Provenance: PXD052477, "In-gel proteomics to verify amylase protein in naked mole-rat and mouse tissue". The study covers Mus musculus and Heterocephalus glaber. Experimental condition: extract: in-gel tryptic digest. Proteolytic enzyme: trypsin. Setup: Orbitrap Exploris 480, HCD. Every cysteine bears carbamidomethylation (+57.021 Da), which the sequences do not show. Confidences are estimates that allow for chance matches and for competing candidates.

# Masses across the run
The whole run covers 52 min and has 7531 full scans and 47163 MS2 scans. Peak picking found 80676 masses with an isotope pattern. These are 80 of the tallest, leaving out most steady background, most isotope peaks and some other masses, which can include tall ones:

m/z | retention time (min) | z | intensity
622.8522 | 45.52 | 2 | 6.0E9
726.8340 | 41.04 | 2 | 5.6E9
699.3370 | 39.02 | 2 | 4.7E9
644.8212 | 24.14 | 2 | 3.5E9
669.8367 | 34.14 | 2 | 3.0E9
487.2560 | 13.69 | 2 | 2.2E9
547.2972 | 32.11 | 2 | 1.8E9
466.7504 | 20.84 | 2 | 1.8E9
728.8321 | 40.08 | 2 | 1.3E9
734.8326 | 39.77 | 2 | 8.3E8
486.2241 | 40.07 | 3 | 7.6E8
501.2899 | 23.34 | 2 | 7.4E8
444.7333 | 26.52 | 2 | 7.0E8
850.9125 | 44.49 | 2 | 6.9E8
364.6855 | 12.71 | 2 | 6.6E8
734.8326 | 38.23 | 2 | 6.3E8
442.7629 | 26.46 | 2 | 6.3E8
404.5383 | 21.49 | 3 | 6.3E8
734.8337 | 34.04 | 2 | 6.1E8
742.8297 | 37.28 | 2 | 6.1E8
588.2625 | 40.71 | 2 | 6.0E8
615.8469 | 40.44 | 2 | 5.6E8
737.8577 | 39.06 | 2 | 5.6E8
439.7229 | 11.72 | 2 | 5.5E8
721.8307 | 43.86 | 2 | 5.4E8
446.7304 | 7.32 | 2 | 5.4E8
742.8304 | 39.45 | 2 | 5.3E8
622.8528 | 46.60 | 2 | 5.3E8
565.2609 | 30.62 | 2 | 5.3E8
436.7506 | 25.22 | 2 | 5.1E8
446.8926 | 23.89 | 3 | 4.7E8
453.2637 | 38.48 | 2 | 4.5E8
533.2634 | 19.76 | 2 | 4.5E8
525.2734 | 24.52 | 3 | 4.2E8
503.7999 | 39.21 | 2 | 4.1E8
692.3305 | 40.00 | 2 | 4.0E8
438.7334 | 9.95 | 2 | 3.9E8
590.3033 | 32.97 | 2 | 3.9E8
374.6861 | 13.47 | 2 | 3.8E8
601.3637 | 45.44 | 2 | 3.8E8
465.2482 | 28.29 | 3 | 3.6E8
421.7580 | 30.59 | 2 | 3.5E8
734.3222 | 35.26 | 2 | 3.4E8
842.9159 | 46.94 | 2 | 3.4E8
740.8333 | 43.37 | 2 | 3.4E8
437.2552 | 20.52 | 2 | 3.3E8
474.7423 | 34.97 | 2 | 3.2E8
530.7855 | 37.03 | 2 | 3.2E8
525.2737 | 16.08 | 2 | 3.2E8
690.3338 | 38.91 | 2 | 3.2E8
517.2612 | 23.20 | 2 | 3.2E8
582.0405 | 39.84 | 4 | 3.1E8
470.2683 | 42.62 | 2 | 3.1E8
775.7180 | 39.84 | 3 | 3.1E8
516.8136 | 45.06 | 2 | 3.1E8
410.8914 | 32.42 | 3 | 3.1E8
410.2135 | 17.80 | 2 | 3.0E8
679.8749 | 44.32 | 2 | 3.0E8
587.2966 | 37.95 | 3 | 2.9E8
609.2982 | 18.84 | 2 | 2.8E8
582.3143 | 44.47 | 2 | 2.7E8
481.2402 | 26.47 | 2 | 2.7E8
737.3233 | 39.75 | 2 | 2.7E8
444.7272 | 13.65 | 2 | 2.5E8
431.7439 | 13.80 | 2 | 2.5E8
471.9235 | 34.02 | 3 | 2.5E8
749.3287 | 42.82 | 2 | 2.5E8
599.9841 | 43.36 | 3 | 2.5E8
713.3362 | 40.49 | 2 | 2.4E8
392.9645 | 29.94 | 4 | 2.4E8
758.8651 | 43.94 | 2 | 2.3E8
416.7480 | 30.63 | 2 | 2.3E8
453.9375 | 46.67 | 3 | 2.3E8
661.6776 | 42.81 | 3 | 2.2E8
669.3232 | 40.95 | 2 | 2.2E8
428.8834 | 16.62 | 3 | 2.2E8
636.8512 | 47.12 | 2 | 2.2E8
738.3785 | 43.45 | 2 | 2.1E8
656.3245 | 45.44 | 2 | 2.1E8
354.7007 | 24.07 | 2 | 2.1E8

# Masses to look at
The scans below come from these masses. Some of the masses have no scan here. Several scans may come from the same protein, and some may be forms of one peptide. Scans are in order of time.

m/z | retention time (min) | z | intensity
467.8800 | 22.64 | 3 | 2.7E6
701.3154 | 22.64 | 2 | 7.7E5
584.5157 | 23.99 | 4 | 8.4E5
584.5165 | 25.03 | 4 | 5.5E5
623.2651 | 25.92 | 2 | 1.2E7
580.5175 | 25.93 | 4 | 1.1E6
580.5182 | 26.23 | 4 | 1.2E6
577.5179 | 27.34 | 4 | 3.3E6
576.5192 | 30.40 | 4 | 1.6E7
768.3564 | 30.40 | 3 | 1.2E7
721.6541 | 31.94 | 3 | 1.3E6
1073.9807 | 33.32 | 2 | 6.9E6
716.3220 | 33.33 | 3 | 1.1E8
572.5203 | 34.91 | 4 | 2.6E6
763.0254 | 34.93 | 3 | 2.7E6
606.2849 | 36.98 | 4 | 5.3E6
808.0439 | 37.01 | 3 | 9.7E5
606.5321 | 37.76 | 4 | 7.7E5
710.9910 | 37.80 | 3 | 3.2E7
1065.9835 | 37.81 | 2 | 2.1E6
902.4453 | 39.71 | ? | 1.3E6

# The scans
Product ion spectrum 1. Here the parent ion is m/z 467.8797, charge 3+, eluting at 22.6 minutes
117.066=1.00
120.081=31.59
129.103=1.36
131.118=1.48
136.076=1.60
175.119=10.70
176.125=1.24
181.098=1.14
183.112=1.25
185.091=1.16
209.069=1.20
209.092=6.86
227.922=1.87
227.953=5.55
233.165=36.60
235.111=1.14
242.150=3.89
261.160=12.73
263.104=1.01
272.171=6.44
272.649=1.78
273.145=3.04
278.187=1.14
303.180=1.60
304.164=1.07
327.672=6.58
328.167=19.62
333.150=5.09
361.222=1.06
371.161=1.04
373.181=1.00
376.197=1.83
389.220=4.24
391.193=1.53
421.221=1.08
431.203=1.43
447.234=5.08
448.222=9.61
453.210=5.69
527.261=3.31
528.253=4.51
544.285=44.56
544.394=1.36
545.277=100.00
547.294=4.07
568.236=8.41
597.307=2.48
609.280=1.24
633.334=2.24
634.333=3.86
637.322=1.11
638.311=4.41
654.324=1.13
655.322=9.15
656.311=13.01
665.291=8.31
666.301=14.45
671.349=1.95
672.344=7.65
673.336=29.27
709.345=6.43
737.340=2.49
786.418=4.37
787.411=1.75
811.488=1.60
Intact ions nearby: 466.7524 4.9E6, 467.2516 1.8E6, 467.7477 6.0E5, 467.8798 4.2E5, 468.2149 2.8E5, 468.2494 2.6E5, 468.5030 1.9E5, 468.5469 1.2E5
Candidate sequences: {"RYTMGGAPDYDR": "probable, 90%"}
From: Glutathione S-transferase (LOC101705794, G5BQX2, Heterocephalus glaber)
Peak assignments: immonium Y 136.076, y1 175.119, y1 M+1 176.125, y5^2+ 333.150, b3 421.221, y3 453.210, y4 568.236, b5 609.280, a6 638.311, y5 665.291, b6 666.301, a7 709.345, b7 737.340
Another precursor seems to contribute: FLQPGSQR (2+, m/z 466.75): b2 261.160, y2 303.180, b3 389.220, y4 447.234, y5 544.285, y6 672.344

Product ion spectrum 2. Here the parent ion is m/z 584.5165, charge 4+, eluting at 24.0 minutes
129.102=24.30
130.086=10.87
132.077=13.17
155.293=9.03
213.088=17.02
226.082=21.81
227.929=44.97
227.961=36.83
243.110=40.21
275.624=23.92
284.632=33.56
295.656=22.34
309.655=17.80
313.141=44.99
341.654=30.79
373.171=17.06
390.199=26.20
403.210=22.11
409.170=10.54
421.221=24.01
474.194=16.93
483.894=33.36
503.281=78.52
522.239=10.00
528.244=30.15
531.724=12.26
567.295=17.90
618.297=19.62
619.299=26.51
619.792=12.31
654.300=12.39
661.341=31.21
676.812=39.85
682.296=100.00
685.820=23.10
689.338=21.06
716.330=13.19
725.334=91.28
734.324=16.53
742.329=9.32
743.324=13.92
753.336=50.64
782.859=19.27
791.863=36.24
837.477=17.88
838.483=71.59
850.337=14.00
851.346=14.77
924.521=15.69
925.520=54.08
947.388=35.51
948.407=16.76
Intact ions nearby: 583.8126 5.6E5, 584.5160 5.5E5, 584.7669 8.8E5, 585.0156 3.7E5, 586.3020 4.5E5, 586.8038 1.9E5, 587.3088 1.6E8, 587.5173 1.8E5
Candidate sequences: {"RYTM(ox)GGAPDYDRSQW(diox)LNEK": "favoured, 80%", "something unlisted": "outside chance, 20%"}
From: Glutathione S-transferase (LOC101705794, G5BQX2, Heterocephalus glaber), if the peptide is right
Peak assignments: y1-H2O 129.102, y1-NH3 130.086, int PD 213.088, b4-H2O^2+ 275.624, b4^2+ 284.632, b5^2+ 313.141, b6^2+ 341.654, y3-NH3 373.171, y3 390.199, b3-H2O 403.210, b3 421.221, y4 503.281, y12^3+ 528.244, b6-CH4SO 618.297, a6 654.300, y10-H2O^2+ 676.812, b6 682.296, y10^2+ 685.820, b7-CH4SO 689.338, y11-H2O^2+ 734.324, b7 753.336, y12-H2O^2+ 782.859, y12^2+ 791.863

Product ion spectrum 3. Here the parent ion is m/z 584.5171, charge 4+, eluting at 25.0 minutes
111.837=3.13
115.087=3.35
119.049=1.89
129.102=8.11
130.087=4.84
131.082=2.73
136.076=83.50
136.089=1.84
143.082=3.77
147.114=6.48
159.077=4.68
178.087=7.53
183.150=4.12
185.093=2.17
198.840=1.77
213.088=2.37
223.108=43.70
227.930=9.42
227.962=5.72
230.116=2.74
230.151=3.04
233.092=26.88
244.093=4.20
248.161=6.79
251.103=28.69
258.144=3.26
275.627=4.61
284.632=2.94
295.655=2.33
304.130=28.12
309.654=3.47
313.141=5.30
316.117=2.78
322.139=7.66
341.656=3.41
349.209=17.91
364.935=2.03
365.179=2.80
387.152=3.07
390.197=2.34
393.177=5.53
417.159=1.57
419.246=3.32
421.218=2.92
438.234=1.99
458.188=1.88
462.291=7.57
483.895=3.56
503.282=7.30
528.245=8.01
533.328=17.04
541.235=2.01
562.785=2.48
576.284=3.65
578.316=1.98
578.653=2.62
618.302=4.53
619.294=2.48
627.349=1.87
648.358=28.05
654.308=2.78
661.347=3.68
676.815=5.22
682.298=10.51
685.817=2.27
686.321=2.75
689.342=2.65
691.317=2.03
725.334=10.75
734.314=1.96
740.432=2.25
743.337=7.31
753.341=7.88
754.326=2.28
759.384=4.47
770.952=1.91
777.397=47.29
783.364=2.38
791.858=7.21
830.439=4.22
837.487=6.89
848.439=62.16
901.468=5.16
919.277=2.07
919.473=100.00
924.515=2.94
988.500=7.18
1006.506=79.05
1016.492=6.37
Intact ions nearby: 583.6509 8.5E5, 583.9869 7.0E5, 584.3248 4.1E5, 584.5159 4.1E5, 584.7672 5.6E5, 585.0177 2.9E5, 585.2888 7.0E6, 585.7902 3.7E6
Candidate sequences: {"RYTM(ox)GGAPDYDRSQW(diox)LNEK": "favoured, 65%", "something unlisted": "outside chance, 35%"}
From: Glutathione S-transferase (LOC101705794, G5BQX2, Heterocephalus glaber), if the peptide is right
Peak assignments: y1-H2O 129.102, y1-NH3 130.087, immonium Y 136.076, y1 147.114, y2-H2O 258.144, b4-H2O^2+ 275.627, b4^2+ 284.632, b5^2+ 313.141, b6^2+ 341.656, y3 390.197, b3 421.218, y4 503.282, y12^3+ 528.245, b6-CH4SO 618.302, y10-H2O^2+ 676.815, b6 682.298, y10^2+ 685.817, y10^2+ M+1 686.321, y11-H2O^2+ 734.314, y11^2+ 743.337, b7 753.341, y12^2+ 791.858

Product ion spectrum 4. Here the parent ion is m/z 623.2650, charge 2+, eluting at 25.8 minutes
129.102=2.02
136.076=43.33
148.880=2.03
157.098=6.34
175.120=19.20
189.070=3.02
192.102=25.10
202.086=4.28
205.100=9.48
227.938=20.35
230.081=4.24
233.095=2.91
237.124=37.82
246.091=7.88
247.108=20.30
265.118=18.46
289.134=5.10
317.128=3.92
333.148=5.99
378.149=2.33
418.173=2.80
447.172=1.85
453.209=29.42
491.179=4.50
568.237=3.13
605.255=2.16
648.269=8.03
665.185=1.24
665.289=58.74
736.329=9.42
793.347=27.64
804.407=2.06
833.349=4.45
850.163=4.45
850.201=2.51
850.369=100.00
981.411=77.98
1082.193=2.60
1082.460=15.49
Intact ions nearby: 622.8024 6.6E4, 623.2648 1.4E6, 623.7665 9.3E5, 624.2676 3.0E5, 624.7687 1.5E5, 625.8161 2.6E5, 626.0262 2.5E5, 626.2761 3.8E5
Compared with scan 1, the neutral mass is about 156.10 Da lighter. Shared peaks include that scan's y1, y3, y4, y5 and y5^2+. Moved by the same mass: scan 1's b3 to 265.118 (b2 here).
Candidate sequences: {"YTMGGAPDYDR": "secure, 99%"}
From: Glutathione S-transferase (LOC101705794, G5BQX2, Heterocephalus glaber)
Peak assignments: immonium Y 136.076, y1 175.120, int MG 189.070, int TM-CO 205.100, int TM 233.095, a2 237.124, int MGG 246.091, b2-H2O 247.108, b2 265.118, int MGGA 317.128, y5^2+ 333.148, b3-H2O 378.149, y3 453.209, int PDYD 491.179, y4 568.237, y5-NH3 648.269, y5 665.289, y6 736.329, y7 793.347, y8-NH3 833.349, y8 850.369, y9 981.411, y10 1082.460

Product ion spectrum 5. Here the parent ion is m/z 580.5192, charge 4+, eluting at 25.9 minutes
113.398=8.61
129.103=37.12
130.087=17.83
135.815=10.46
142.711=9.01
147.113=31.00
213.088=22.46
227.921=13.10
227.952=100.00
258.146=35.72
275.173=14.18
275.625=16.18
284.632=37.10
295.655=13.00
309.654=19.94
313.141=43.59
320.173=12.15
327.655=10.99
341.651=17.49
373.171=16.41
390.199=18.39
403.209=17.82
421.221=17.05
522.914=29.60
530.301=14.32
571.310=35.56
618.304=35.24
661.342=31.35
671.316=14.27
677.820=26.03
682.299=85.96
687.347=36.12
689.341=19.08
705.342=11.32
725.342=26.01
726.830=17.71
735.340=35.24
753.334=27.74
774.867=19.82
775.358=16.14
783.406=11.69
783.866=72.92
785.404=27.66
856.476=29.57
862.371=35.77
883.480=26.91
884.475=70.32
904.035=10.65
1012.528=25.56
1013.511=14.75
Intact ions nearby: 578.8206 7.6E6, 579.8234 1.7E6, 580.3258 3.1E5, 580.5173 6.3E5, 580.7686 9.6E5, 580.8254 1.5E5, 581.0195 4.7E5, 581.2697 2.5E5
Candidate sequences: {"RYTM(ox)GGAPDYDRSQW(ox)LNEK": "favoured, 65%", "something unlisted": "outside chance, 35%"}
From: Glutathione S-transferase (LOC101705794, G5BQX2, Heterocephalus glaber), if the peptide is right
Peak assignments: y1-H2O 129.103, y1-NH3 130.087, y1 147.113, int PD 213.088, y2-H2O 258.146, b4-H2O^2+ 275.625, b4^2+ 284.632, b5^2+ 313.141, b2 320.173, b6^2+ 341.651, y3-NH3 373.171, y3 390.199, b3-H2O 403.209, b3 421.221, y12^3+ 522.914, b6-CH4SO 618.304, y10^2+ 677.820, b6 682.299, y5-H2O 687.347, b7-CH4SO 689.341, a7 725.342, y11-NH3^2+ 726.830, y11^2+ 735.340, b7 753.334, y12-H2O^2+ 774.867, y12-NH3^2+ 775.358, y12^2+ 783.866

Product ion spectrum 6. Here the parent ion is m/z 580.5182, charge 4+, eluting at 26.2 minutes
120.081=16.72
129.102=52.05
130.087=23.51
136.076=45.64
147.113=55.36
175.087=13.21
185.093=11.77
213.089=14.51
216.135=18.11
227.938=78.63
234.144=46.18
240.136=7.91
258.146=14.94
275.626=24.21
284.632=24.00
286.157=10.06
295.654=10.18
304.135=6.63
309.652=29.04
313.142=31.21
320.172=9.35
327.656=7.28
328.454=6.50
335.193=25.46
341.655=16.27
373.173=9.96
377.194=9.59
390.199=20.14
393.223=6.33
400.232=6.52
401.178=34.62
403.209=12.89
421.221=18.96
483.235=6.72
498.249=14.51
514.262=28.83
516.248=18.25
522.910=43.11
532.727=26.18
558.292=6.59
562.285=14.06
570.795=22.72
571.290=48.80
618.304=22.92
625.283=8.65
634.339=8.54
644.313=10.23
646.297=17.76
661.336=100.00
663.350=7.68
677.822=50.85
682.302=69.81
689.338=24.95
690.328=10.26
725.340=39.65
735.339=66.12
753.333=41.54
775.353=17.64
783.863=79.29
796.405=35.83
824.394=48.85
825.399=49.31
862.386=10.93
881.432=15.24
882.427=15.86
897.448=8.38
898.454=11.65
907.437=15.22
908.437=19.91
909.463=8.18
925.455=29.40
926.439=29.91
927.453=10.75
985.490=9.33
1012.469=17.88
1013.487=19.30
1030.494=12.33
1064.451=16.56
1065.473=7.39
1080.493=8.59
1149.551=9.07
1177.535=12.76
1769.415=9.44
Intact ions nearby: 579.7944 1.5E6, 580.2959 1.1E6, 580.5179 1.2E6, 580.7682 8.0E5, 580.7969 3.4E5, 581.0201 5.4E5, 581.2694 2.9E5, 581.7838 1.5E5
Candidate sequences: {"RYTM(ox)GGAPDYDRSQW(ox)LNEK": "favoured, 65%", "something unlisted": "outside chance, 35%"}
From: Glutathione S-transferase (LOC101705794, G5BQX2, Heterocephalus glaber), if the peptide is right
Peak assignments: y1-H2O 129.102, y1-NH3 130.087, immonium Y 136.076, y1 147.113, y2-H2O 258.146, b4-H2O^2+ 275.626, b4^2+ 284.632, b5-H2O^2+ 304.135, b5^2+ 313.142, b2 320.172, b6^2+ 341.655, y3-NH3 373.173, y3 390.199, a3 393.223, b3-H2O 403.209, b3 421.221, y12^3+ 522.910, b6-CH4SO 618.304, b5 625.283, y10^2+ 677.822, b6 682.302, b7-CH4SO 689.338, a7 725.340, y11^2+ 735.339, b7 753.333, y12-NH3^2+ 775.353, y12^2+ 783.863

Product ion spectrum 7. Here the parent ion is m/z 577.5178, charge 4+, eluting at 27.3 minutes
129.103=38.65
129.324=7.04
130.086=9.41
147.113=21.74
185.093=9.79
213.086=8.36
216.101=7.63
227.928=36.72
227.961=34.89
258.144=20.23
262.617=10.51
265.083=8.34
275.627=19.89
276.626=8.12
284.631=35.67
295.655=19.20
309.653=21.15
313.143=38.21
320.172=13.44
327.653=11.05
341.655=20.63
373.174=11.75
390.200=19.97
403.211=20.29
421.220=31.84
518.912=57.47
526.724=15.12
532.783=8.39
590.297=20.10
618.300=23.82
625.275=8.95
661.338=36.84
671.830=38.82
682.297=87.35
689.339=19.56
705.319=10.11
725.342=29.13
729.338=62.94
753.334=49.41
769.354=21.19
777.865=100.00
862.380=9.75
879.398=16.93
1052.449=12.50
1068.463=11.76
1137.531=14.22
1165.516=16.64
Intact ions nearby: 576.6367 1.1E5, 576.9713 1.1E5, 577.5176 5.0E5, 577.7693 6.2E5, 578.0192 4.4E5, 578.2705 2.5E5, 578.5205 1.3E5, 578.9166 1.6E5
Candidate sequences: {"RYTM(ox)GGAPDYDRSQW(kyn)LNEK": "favoured, 80%", "something unlisted": "outside chance, 20%"}
From: Glutathione S-transferase (LOC101705794, G5BQX2, Heterocephalus glaber), if the peptide is right
Peak assignments: y1-H2O 129.103, y1-NH3 130.086, y1 147.113, int PD-CO 185.093, int PD 213.086, y2-H2O 258.144, b4-H2O^2+ 275.627, b4^2+ 284.631, b5^2+ 313.143, b2 320.172, b6^2+ 341.655, y3-NH3 373.174, y3 390.200, b3-H2O 403.211, b3 421.220, y12^3+ 518.912, y8^2+ 532.783, y9^2+ 590.297, b6-CH4SO 618.300, b5 625.275, y10^2+ 671.830, b6 682.297, b7-CH4SO 689.339, a7 725.342, y11^2+ 729.338, b7 753.334, y12-NH3^2+ 769.354, y12^2+ 777.865

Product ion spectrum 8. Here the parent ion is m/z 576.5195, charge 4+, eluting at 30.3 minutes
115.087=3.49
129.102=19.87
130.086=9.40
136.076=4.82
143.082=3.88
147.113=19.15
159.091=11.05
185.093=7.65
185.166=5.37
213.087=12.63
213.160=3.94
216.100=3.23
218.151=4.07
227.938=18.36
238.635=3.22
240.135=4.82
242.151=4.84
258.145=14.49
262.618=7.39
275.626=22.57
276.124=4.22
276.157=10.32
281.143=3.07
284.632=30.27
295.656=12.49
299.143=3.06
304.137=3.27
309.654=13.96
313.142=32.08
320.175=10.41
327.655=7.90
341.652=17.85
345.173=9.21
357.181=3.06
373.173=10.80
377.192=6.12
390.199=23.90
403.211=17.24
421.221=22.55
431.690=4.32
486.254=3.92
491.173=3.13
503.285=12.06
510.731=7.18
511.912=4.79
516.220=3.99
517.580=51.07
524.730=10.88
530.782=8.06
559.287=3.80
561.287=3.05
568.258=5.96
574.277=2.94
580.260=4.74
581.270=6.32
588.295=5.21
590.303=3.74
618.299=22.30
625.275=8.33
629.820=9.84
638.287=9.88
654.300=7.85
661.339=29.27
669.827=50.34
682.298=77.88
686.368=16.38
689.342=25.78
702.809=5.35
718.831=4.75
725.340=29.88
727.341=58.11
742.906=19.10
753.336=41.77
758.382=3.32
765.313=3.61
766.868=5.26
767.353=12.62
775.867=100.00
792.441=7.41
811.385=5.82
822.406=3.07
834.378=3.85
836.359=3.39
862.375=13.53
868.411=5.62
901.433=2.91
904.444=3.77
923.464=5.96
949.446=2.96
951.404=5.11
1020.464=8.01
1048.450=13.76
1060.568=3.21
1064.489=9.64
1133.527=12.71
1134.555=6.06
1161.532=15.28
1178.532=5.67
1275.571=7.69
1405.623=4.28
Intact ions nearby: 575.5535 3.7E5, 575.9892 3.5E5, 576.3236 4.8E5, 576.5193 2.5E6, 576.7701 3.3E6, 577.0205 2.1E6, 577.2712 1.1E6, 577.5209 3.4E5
Candidate sequences: {"RYTM(ox)GGAPDYDRSQWLNEK": "secure, 99%"}
From: Glutathione S-transferase (LOC101705794, G5BQX2, Heterocephalus glaber)
Peak assignments: y1-H2O 129.102, y1-NH3 130.086, immonium Y 136.076, y1 147.113, immonium W 159.091, int PD-CO 185.093, int PD 213.087, int SQ 216.100, y2-H2O 258.145, b4-H2O^2+ 275.626, y2 276.157, b4^2+ 284.632, b5-H2O^2+ 304.137, b5^2+ 313.142, b2 320.175, b6^2+ 341.652, y3-NH3 373.173, y3 390.199, b3-H2O 403.211, b3 421.221, y4-NH3 486.254, y4 503.285, y12^3+ 517.580, y8^2+ 530.782, b4 568.258, y9^2+ 588.295, b6-CH4SO 618.299, b5 625.275, a6 654.300, y10^2+ 669.827, b6 682.298, b7-CH4SO 689.342, y11-NH3^2+ 718.831, a7 725.340, y11^2+ 727.341, b7 753.336, y12-H2O^2+ 766.868, y12-NH3^2+ 767.353, y12^2+ 775.867, y13^2+ 811.385, y15^2+ 868.411, b10-CH4SO 1064.489

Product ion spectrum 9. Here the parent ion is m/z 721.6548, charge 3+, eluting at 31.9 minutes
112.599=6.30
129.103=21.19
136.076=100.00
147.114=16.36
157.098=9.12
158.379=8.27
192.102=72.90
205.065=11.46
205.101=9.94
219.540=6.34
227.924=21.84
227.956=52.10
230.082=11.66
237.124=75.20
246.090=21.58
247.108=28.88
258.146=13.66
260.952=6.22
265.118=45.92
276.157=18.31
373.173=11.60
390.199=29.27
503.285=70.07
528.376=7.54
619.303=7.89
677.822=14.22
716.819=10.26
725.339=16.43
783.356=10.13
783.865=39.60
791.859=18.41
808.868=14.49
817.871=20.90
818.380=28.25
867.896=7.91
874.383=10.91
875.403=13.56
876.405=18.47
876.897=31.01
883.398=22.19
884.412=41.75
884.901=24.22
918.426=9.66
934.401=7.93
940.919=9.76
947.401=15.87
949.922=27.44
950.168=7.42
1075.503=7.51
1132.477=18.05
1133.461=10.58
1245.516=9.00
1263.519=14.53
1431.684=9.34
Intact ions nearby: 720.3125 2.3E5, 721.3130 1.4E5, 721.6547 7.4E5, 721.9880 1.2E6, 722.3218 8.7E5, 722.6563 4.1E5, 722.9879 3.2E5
Candidate sequences: {"YTM(ox)GGAPDYDRSQW(ox)LNEK": "outside chance, 35%", "something unlisted": "favoured, 65%"}
From: Glutathione S-transferase (LOC101705794, G5BQX2, Heterocephalus glaber), if the peptide is right
Peak assignments: y1-H2O 129.103, immonium Y 136.076, y1 147.114, int M(ox)G 205.065, a2 237.124, b2-H2O 247.108, y2-H2O 258.146, b2 265.118, y2 276.157, y3-NH3 373.173, y3 390.199, y4 503.285, y10^2+ 677.822, y12^2+ 783.865, y15-NH3^2+ 867.896, y15^2+ 876.405, y16-H2O^2+ 940.919, y16^2+ 949.922

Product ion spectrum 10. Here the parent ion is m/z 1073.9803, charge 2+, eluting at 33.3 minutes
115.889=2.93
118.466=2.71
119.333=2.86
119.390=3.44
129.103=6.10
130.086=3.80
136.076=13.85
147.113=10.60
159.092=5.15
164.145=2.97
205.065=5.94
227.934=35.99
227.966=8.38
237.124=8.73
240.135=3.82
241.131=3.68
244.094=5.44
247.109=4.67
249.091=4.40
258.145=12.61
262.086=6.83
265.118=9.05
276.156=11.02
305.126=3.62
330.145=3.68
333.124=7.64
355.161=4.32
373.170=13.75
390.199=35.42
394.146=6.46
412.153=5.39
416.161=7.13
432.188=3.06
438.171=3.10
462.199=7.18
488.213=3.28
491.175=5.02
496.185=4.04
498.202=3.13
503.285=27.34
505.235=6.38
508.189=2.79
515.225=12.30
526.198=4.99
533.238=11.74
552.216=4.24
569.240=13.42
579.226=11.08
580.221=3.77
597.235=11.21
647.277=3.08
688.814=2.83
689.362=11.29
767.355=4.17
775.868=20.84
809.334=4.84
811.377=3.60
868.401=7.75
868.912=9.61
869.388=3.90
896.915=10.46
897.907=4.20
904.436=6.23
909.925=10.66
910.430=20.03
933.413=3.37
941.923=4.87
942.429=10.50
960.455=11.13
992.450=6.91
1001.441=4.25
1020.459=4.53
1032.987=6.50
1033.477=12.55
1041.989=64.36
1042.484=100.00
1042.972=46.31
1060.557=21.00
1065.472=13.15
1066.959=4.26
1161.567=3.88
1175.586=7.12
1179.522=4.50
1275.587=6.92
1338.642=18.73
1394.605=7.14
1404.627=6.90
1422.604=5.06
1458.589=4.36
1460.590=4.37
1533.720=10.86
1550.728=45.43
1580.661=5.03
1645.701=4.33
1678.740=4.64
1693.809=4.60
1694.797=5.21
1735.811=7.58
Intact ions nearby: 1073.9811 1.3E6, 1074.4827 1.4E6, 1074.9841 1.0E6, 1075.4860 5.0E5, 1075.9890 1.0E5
Against scan 8, the neutral mass is about 156.10 Da lighter. Recurring here: scan 8's y1, y2, y3, y4, y12^2+, y13^2+ and y15^2+. Moved by the same mass: scan 8's b3 to 265.118 (b2 here), b4 to 412.153 (b3 here), b6 to 526.198 (b5 here), b7 to 597.235 (b6 here).
Candidate sequences: {"YTM(ox)GGAPDYDRSQWLNEK": "secure, 99%"}
From: Glutathione S-transferase (LOC101705794, G5BQX2, Heterocephalus glaber)
Peak assignments: y1-H2O 129.103, y1-NH3 130.086, immonium Y 136.076, y1 147.113, immonium W 159.092, a2 237.124, b2-H2O 247.109, y2-H2O 258.145, int M(ox)GG 262.086, b2 265.118, y2 276.156, int M(ox)GGA 333.124, y3-NH3 373.170, y3 390.199, b3-H2O 394.146, b3 412.153, b5-CH4SO 462.199, int PDYD 491.175, a5 498.202, y4 503.285, b5-H2O 508.189, b5 526.198, b6-CH4SO 533.238, a6 569.240, b6-H2O 579.226, b6 597.235, int PDYDR 647.277, y5 689.362, y12-NH3^2+ 767.355, y12^2+ 775.868, y13^2+ 811.377, y15^2+ 868.401, y16-CH4SO^2+ 909.925, y16-CH4SO^2+ M+1 910.430, y16-NH3^2+ 933.413, y16^2+ 941.923, y16^2+ M+1 942.429, y17-CH4SO^2+ 960.455, y17^2+ 992.450, y8 1060.557, precursor-NH3^2+ 1065.472, y9 1175.586, y10 1338.642, b13-CH4SO 1394.605, b13 1458.589, y12-NH3 1533.720, y12 1550.728, y15 1735.811

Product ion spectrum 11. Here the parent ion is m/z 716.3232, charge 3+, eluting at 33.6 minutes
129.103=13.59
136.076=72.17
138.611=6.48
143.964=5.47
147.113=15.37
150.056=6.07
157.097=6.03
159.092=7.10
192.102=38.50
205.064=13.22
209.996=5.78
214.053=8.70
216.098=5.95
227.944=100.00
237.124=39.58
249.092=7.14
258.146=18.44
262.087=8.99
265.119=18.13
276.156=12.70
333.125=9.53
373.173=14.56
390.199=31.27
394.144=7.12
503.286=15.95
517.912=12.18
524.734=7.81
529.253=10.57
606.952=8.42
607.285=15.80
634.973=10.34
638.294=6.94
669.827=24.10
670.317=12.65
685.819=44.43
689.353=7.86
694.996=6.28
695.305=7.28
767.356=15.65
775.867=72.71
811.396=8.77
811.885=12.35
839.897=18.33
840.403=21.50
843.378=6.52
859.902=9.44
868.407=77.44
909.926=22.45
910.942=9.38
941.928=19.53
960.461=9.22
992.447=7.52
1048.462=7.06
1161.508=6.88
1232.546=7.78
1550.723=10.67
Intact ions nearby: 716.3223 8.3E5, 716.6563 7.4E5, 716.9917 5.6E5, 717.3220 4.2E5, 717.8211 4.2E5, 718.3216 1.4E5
The same neutral mass as scan 10, in a different charge state and at about the same time. Recurring here: scan 10's y2, y3, y4, y12, y12^2+, y15^2+, y16^2+ and y17^2+.
Candidate sequences: {"YTM(ox)GGAPDYDRSQWLNEK": "secure, 99%"}
From: Glutathione S-transferase (LOC101705794, G5BQX2, Heterocephalus glaber)
Peak assignments: y1-H2O 129.103, immonium Y 136.076, y1 147.113, immonium W 159.092, int M(ox)G 205.064, int SQ 216.098, a2 237.124, int TM(ox) 249.092, y2-H2O 258.146, int M(ox)GG 262.087, b2 265.119, y2 276.156, int M(ox)GGA 333.125, y3-NH3 373.173, y3 390.199, b3-H2O 394.144, y4 503.286, y10^2+ 669.827, y12-NH3^2+ 767.356, y12^2+ 775.867, y14^2+ 839.897, y14^2+ M+1 840.403, y15-NH3^2+ 859.902, y15^2+ 868.407, y16-CH4SO^2+ 909.926, y16^2+ 941.928, y17^2+ 992.447, y12 1550.723

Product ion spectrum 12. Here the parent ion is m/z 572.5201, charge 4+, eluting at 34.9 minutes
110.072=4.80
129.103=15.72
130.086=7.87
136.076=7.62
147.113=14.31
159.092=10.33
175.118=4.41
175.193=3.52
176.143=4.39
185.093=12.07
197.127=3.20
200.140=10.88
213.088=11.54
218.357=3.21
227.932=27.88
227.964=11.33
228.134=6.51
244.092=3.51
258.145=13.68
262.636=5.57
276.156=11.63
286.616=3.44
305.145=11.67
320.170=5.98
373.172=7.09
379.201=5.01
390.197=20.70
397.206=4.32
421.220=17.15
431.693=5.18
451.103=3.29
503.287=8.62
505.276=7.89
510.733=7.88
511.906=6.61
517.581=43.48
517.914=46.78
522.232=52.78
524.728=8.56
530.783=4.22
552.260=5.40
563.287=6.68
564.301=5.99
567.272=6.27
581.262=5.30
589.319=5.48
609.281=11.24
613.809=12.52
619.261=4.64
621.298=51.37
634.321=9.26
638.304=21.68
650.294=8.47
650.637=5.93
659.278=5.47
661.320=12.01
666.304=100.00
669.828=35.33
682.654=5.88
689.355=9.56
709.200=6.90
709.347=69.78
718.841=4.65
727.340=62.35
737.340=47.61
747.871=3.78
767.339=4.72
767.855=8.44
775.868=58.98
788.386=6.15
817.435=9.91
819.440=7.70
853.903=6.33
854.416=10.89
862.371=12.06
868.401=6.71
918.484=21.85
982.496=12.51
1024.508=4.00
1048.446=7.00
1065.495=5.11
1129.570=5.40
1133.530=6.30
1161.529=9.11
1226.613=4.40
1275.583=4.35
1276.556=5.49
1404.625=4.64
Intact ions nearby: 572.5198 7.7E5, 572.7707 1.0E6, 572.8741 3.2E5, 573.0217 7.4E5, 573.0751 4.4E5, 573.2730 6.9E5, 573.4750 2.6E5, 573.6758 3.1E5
Relative to scan 8, this peptide measures about 16.00 Da lighter. Recurring here: that scan's y3, y4, y8^2+, y10^2+, y11^2+, y12^2+, y12^3+ and y15^2+. Shifted by that mass, divided by the ion's charge: scan 8's b4 to 552.260, b5 to 609.281, b5^2+ to 305.145, b6 to 666.304, b7 to 737.340.
Candidate sequences: {"RYTMGGAPDYDRSQWLNEK": "secure, 99%"}
From: Glutathione S-transferase (LOC101705794, G5BQX2, Heterocephalus glaber)
Peak assignments: y1-H2O 129.103, y1-NH3 130.086, immonium Y 136.076, y1 147.113, immonium W 159.092, int PD-CO 185.093, int LN-CO 200.140, int PD 213.088, int LN 228.134, int NE 244.092, y2-H2O 258.145, y2 276.156, b5^2+ 305.145, b2 320.170, y3-NH3 373.172, y3 390.197, b3 421.220, y4 503.287, y12^3+ 517.581, y12^3+ M+1 517.914, int YDRS 522.232, y8^2+ 530.783, b4 552.260, b5 609.281, y10-NH3^2+ 661.320, b6 666.304, y10^2+ 669.828, y5 689.355, a7 709.347, y11^2+ 727.340, b7 737.340, y12^2+ 775.868, y15^2+ 868.401

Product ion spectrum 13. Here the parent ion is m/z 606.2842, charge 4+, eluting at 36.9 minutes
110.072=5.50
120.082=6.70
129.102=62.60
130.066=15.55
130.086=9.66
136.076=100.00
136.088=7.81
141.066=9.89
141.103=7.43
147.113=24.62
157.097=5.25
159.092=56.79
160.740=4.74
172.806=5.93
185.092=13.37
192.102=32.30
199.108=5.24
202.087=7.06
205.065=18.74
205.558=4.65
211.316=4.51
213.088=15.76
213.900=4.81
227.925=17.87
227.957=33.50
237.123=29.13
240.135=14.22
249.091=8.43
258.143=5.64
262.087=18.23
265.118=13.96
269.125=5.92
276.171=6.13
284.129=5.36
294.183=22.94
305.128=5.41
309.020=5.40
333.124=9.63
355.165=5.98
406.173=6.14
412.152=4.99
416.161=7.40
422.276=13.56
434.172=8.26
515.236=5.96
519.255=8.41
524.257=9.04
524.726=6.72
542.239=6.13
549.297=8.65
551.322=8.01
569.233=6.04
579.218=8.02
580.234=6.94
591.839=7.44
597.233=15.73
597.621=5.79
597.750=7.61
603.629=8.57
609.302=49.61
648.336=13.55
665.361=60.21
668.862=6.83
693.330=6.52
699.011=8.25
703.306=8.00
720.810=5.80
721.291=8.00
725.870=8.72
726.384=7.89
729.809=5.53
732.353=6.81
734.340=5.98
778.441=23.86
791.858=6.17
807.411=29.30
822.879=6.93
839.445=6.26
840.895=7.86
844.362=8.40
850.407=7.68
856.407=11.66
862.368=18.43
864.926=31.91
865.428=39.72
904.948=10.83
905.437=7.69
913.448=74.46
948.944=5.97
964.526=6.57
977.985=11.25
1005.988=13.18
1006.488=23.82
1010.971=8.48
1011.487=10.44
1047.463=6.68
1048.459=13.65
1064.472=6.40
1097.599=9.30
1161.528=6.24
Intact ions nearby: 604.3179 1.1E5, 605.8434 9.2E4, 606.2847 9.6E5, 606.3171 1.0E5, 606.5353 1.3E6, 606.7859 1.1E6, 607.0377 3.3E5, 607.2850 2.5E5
Compared with scan 11, this peptide measures about 275.16 Da heavier. The peaks in common include that scan's b2 and y1. Moved by the same mass, divided by the ion's charge: scan 11's y2 to 551.322 (y4 here), y3 to 665.361 (y5 here), y4 to 778.441 (y6 here), y10^2+ to 807.411 (y12^2+ here), y12^2+ to 913.448 (y14^2+ here).
Candidate sequences: {"YTM(ox)GGAPDYDRSQWLNEKFK": "secure, 99%"}
From: Glutathione S-transferase (LOC101705794, G5BQX2, Heterocephalus glaber)
Peak assignments: immonium F 120.082, y1-H2O 129.102, y1-NH3 130.086, immonium Y 136.076, y1 147.113, immonium W 159.092, int PD-CO 185.092, int M(ox)G 205.065, int PD 213.088, a2 237.123, int EK-H2O 240.135, int TM(ox) 249.091, int EK 258.143, int M(ox)GG 262.087, b2 265.118, y2-H2O 276.171, y2 294.183, int M(ox)GGA 333.124, b3 412.152, y3 422.276, int NEKF 519.255, y4 551.322, b6-H2O 579.218, b6 597.233, y14^3+ 609.302, y5-NH3 648.336, y5 665.361, b13-NH3^2+ 721.291, y11^2+ 725.870, b13^2+ 729.809, y6 778.441, y12^2+ 807.411, y13-NH3^2+ 856.407, y13^2+ 864.926, y13^2+ M+1 865.428, y14^2+ 913.448, y7 964.526, y17^2+ 1005.988, y17^2+ M+1 1006.488

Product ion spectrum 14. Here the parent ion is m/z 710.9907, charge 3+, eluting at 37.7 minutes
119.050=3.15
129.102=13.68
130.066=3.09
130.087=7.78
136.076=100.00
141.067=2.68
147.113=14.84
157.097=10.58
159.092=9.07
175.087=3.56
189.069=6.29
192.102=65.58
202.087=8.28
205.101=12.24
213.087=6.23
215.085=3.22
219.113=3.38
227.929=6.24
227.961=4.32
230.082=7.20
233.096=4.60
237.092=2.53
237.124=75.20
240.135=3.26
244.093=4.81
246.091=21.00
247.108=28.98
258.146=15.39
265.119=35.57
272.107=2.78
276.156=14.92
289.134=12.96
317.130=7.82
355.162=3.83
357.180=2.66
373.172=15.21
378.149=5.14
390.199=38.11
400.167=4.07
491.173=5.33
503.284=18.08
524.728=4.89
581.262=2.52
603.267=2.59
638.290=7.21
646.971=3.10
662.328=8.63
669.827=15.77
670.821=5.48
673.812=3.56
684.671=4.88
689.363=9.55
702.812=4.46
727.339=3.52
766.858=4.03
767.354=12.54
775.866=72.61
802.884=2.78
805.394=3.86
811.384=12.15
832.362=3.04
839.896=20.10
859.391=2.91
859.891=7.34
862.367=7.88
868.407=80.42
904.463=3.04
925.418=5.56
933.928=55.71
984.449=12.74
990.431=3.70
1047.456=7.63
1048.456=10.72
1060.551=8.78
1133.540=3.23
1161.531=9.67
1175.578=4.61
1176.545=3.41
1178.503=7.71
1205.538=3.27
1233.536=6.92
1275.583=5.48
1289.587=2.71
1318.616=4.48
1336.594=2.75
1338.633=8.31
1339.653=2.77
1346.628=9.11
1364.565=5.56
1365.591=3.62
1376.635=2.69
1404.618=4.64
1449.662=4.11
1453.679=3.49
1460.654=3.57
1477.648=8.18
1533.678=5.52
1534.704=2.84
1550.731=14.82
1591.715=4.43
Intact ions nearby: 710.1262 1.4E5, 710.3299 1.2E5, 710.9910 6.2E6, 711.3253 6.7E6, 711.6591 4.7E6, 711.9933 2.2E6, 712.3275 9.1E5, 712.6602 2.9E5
Compared with scan 10, this peptide measures about 16.00 Da lighter. Shared peaks include that scan's y4, y5, y8, y9, y12, y12^2+, y13^2+ and y15^2+. Moved by the same mass, divided by the ion's charge: scan 10's y16^2+ to 933.928, y17^2+ to 984.449.
Candidate sequences: {"YTMGGAPDYDRSQWLNEK": "secure, 99%"}
From: Glutathione S-transferase (LOC101705794, G5BQX2, Heterocephalus glaber)
Peak assignments: y1-H2O 129.102, y2-NH3^2+ 130.066, y1-NH3 130.087, immonium Y 136.076, y1 147.113, immonium W 159.092, int MG 189.069, int TM-CO 205.101, int PD 213.087, int TM-H2O 215.085, int TM 233.096, a2 237.124, int NE 244.093, int MGG 246.091, b2-H2O 247.108, y2-H2O 258.146, b2 265.119, y2 276.156, int MGGA 317.130, int LNE 357.180, y3-NH3 373.172, b3-H2O 378.149, y3 390.199, y4 503.284, y10^2+ 669.827, y5 689.363, y11^2+ 727.339, y12-H2O^2+ 766.858, y12-NH3^2+ 767.354, y12^2+ 775.866, y13^2+ 811.384, y14^2+ 839.896, y15-NH3^2+ 859.891, y15^2+ 868.407, y16-NH3^2+ 925.418, y16^2+ 933.928, y17^2+ 984.449, y8 1060.551, y9 1175.578, y11 1453.679, y12 1550.731

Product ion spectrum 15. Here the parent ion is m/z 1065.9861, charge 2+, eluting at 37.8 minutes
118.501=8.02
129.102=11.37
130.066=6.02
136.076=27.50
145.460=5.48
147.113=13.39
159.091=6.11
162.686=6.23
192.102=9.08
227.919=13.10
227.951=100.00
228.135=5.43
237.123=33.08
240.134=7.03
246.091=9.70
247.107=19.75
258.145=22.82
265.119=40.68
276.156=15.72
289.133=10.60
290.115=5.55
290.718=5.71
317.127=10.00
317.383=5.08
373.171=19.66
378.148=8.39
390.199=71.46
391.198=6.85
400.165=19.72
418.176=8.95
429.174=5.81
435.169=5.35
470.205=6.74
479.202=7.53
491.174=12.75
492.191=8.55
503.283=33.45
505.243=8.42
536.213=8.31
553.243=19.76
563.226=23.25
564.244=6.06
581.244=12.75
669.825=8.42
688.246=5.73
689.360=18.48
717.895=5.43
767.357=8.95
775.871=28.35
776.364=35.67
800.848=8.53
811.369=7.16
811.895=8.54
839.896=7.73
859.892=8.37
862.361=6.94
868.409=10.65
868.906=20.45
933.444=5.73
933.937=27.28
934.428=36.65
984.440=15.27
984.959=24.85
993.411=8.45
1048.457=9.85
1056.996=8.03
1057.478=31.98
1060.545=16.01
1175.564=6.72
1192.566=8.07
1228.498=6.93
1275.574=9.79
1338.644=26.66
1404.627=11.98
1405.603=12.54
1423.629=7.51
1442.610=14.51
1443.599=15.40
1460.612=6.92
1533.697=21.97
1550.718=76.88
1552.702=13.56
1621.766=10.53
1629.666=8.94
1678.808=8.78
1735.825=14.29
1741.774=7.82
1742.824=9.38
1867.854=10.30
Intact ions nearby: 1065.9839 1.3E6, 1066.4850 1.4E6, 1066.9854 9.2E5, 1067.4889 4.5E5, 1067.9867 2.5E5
Same neutral mass as scan 14, in a different charge state and at about the same time. Shared peaks include scan 14's y10^2+, y12, y12^2+, y13^2+, y14^2+, y15^2+, y16^2+ and y17^2+.
Candidate sequences: {"YTMGGAPDYDRSQWLNEK": "secure, 99%"}
From: Glutathione S-transferase (LOC101705794, G5BQX2, Heterocephalus glaber)
Peak assignments: y1-H2O 129.102, immonium Y 136.076, y1 147.113, immonium W 159.091, int LN 228.135, a2 237.123, int MGG 246.091, b2-H2O 247.107, y2-H2O 258.145, b2 265.119, y2 276.156, int TMG 290.115, int MGGA 317.127, y3-NH3 373.171, b3-H2O 378.148, y3 390.199, b4-H2O 435.169, b5-H2O 492.191, y4 503.283, a6 553.243, b6-H2O 563.226, b6 581.244, y10^2+ 669.825, y5 689.360, y12-NH3^2+ 767.357, y12^2+ 775.871, y13^2+ 811.369, y14^2+ 839.896, y15-NH3^2+ 859.892, y15^2+ 868.409, y15^2+ M+1 868.906, y16^2+ 933.937, y17^2+ 984.440, precursor-H2O^2+ 1056.996, precursor-NH3^2+ 1057.478, y8 1060.545, y9 1175.564, y10 1338.644, b13 1442.610, y12-NH3 1533.697, y12 1550.718, y13 1621.766, y14 1678.808, y15 1735.825, b15 1741.774

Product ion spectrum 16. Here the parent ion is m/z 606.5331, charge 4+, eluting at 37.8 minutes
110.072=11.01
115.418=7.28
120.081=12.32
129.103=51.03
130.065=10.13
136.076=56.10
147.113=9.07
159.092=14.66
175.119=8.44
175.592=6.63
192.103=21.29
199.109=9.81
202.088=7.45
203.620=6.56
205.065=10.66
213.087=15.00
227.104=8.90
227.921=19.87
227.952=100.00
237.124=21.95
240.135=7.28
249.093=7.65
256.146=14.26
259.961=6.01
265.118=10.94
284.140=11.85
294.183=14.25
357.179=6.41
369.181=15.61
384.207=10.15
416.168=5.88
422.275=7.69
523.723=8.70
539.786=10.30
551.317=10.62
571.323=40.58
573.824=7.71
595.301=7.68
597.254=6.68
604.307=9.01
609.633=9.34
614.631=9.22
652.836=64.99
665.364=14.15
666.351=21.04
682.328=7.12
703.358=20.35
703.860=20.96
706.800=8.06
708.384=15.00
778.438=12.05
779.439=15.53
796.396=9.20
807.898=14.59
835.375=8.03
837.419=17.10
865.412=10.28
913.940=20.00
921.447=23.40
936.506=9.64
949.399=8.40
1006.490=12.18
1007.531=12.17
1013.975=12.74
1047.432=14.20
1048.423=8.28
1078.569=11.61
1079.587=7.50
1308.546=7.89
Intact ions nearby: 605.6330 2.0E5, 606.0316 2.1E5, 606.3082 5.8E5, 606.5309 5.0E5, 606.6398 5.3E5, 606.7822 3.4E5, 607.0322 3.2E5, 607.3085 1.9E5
Candidate sequences: {"YTM(ox)GGAPDYDRSQWLN(deam)EKFK": "uncertain, 50%", "YTM(ox)GGAPDYDRSQ(deam)WLNEKFK": "uncertain, 45%"}
Positional isomers that this scan does not fully resolve.
From: Glutathione S-transferase (LOC101705794, G5BQX2, Heterocephalus glaber)
Peak assignments, taking the likeliest candidate: immonium F 120.081, y1-H2O 129.103, immonium Y 136.076, y1 147.113, immonium W 159.092, a2 237.124, b2 265.118, y2 294.183, y3 422.275, y4 551.317, y14^3+ 609.633, y5 666.351, y6 779.439, y12^2+ 807.898, y13^2+ 865.412, y14^2+ 913.940, y17^2+ 1006.490

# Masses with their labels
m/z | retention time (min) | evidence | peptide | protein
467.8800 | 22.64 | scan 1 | RYTMGGAPDYDR | Glutathione S-transferase (G5BQX2)
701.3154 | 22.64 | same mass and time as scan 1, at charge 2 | RYTMGGAPDYDR | Glutathione S-transferase (G5BQX2)
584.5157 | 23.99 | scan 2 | RYTM(ox)GGAPDYDRSQW(diox)LNEK (uncertain) | Glutathione S-transferase (G5BQX2), if the peptide is right
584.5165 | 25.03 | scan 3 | RYTM(ox)GGAPDYDRSQW(diox)LNEK (uncertain) | Glutathione S-transferase (G5BQX2), if the peptide is right
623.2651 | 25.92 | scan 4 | YTMGGAPDYDR | Glutathione S-transferase (G5BQX2)
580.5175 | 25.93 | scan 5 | RYTM(ox)GGAPDYDRSQW(ox)LNEK (uncertain) | Glutathione S-transferase (G5BQX2), if the peptide is right
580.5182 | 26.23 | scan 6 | RYTM(ox)GGAPDYDRSQW(ox)LNEK (uncertain) | Glutathione S-transferase (G5BQX2), if the peptide is right
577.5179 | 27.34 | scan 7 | RYTM(ox)GGAPDYDRSQW(kyn)LNEK (uncertain) | Glutathione S-transferase (G5BQX2), if the peptide is right
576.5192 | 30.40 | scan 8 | RYTM(ox)GGAPDYDRSQWLNEK | Glutathione S-transferase (G5BQX2)
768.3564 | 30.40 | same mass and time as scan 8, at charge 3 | RYTM(ox)GGAPDYDRSQWLNEK | Glutathione S-transferase (G5BQX2)
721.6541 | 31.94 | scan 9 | YTM(ox)GGAPDYDRSQW(ox)LNEK (only a guess) | Glutathione S-transferase (G5BQX2), if the peptide is right
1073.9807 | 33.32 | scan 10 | YTM(ox)GGAPDYDRSQWLNEK | Glutathione S-transferase (G5BQX2)
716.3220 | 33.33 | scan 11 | YTM(ox)GGAPDYDRSQWLNEK | Glutathione S-transferase (G5BQX2)
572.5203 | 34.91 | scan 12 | RYTMGGAPDYDRSQWLNEK | Glutathione S-transferase (G5BQX2)
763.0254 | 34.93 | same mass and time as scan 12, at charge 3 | RYTMGGAPDYDRSQWLNEK | Glutathione S-transferase (G5BQX2)
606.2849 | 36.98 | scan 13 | YTM(ox)GGAPDYDRSQWLNEKFK | Glutathione S-transferase (G5BQX2)
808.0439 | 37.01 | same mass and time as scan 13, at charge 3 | YTM(ox)GGAPDYDRSQWLNEKFK | Glutathione S-transferase (G5BQX2)
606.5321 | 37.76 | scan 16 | YTM(ox)GGAPDYDRSQWLN(deam)EKFK (site uncertain) | Glutathione S-transferase (G5BQX2)
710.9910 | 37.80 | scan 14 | YTMGGAPDYDRSQWLNEK | Glutathione S-transferase (G5BQX2)
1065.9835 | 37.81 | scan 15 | YTMGGAPDYDRSQWLNEK | Glutathione S-transferase (G5BQX2)
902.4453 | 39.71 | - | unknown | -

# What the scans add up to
- Scans 1, 4, 8, 10, 11, 12, 13, 14, 15 and 16: 5 peptides of Glutathione S-transferase (LOC101705794, G5BQX2, Heterocephalus glaber). These scans cover residues 32-52 of its 218 residues. Scans 2, 3, 5, 6, 7 and 9 may belong here too.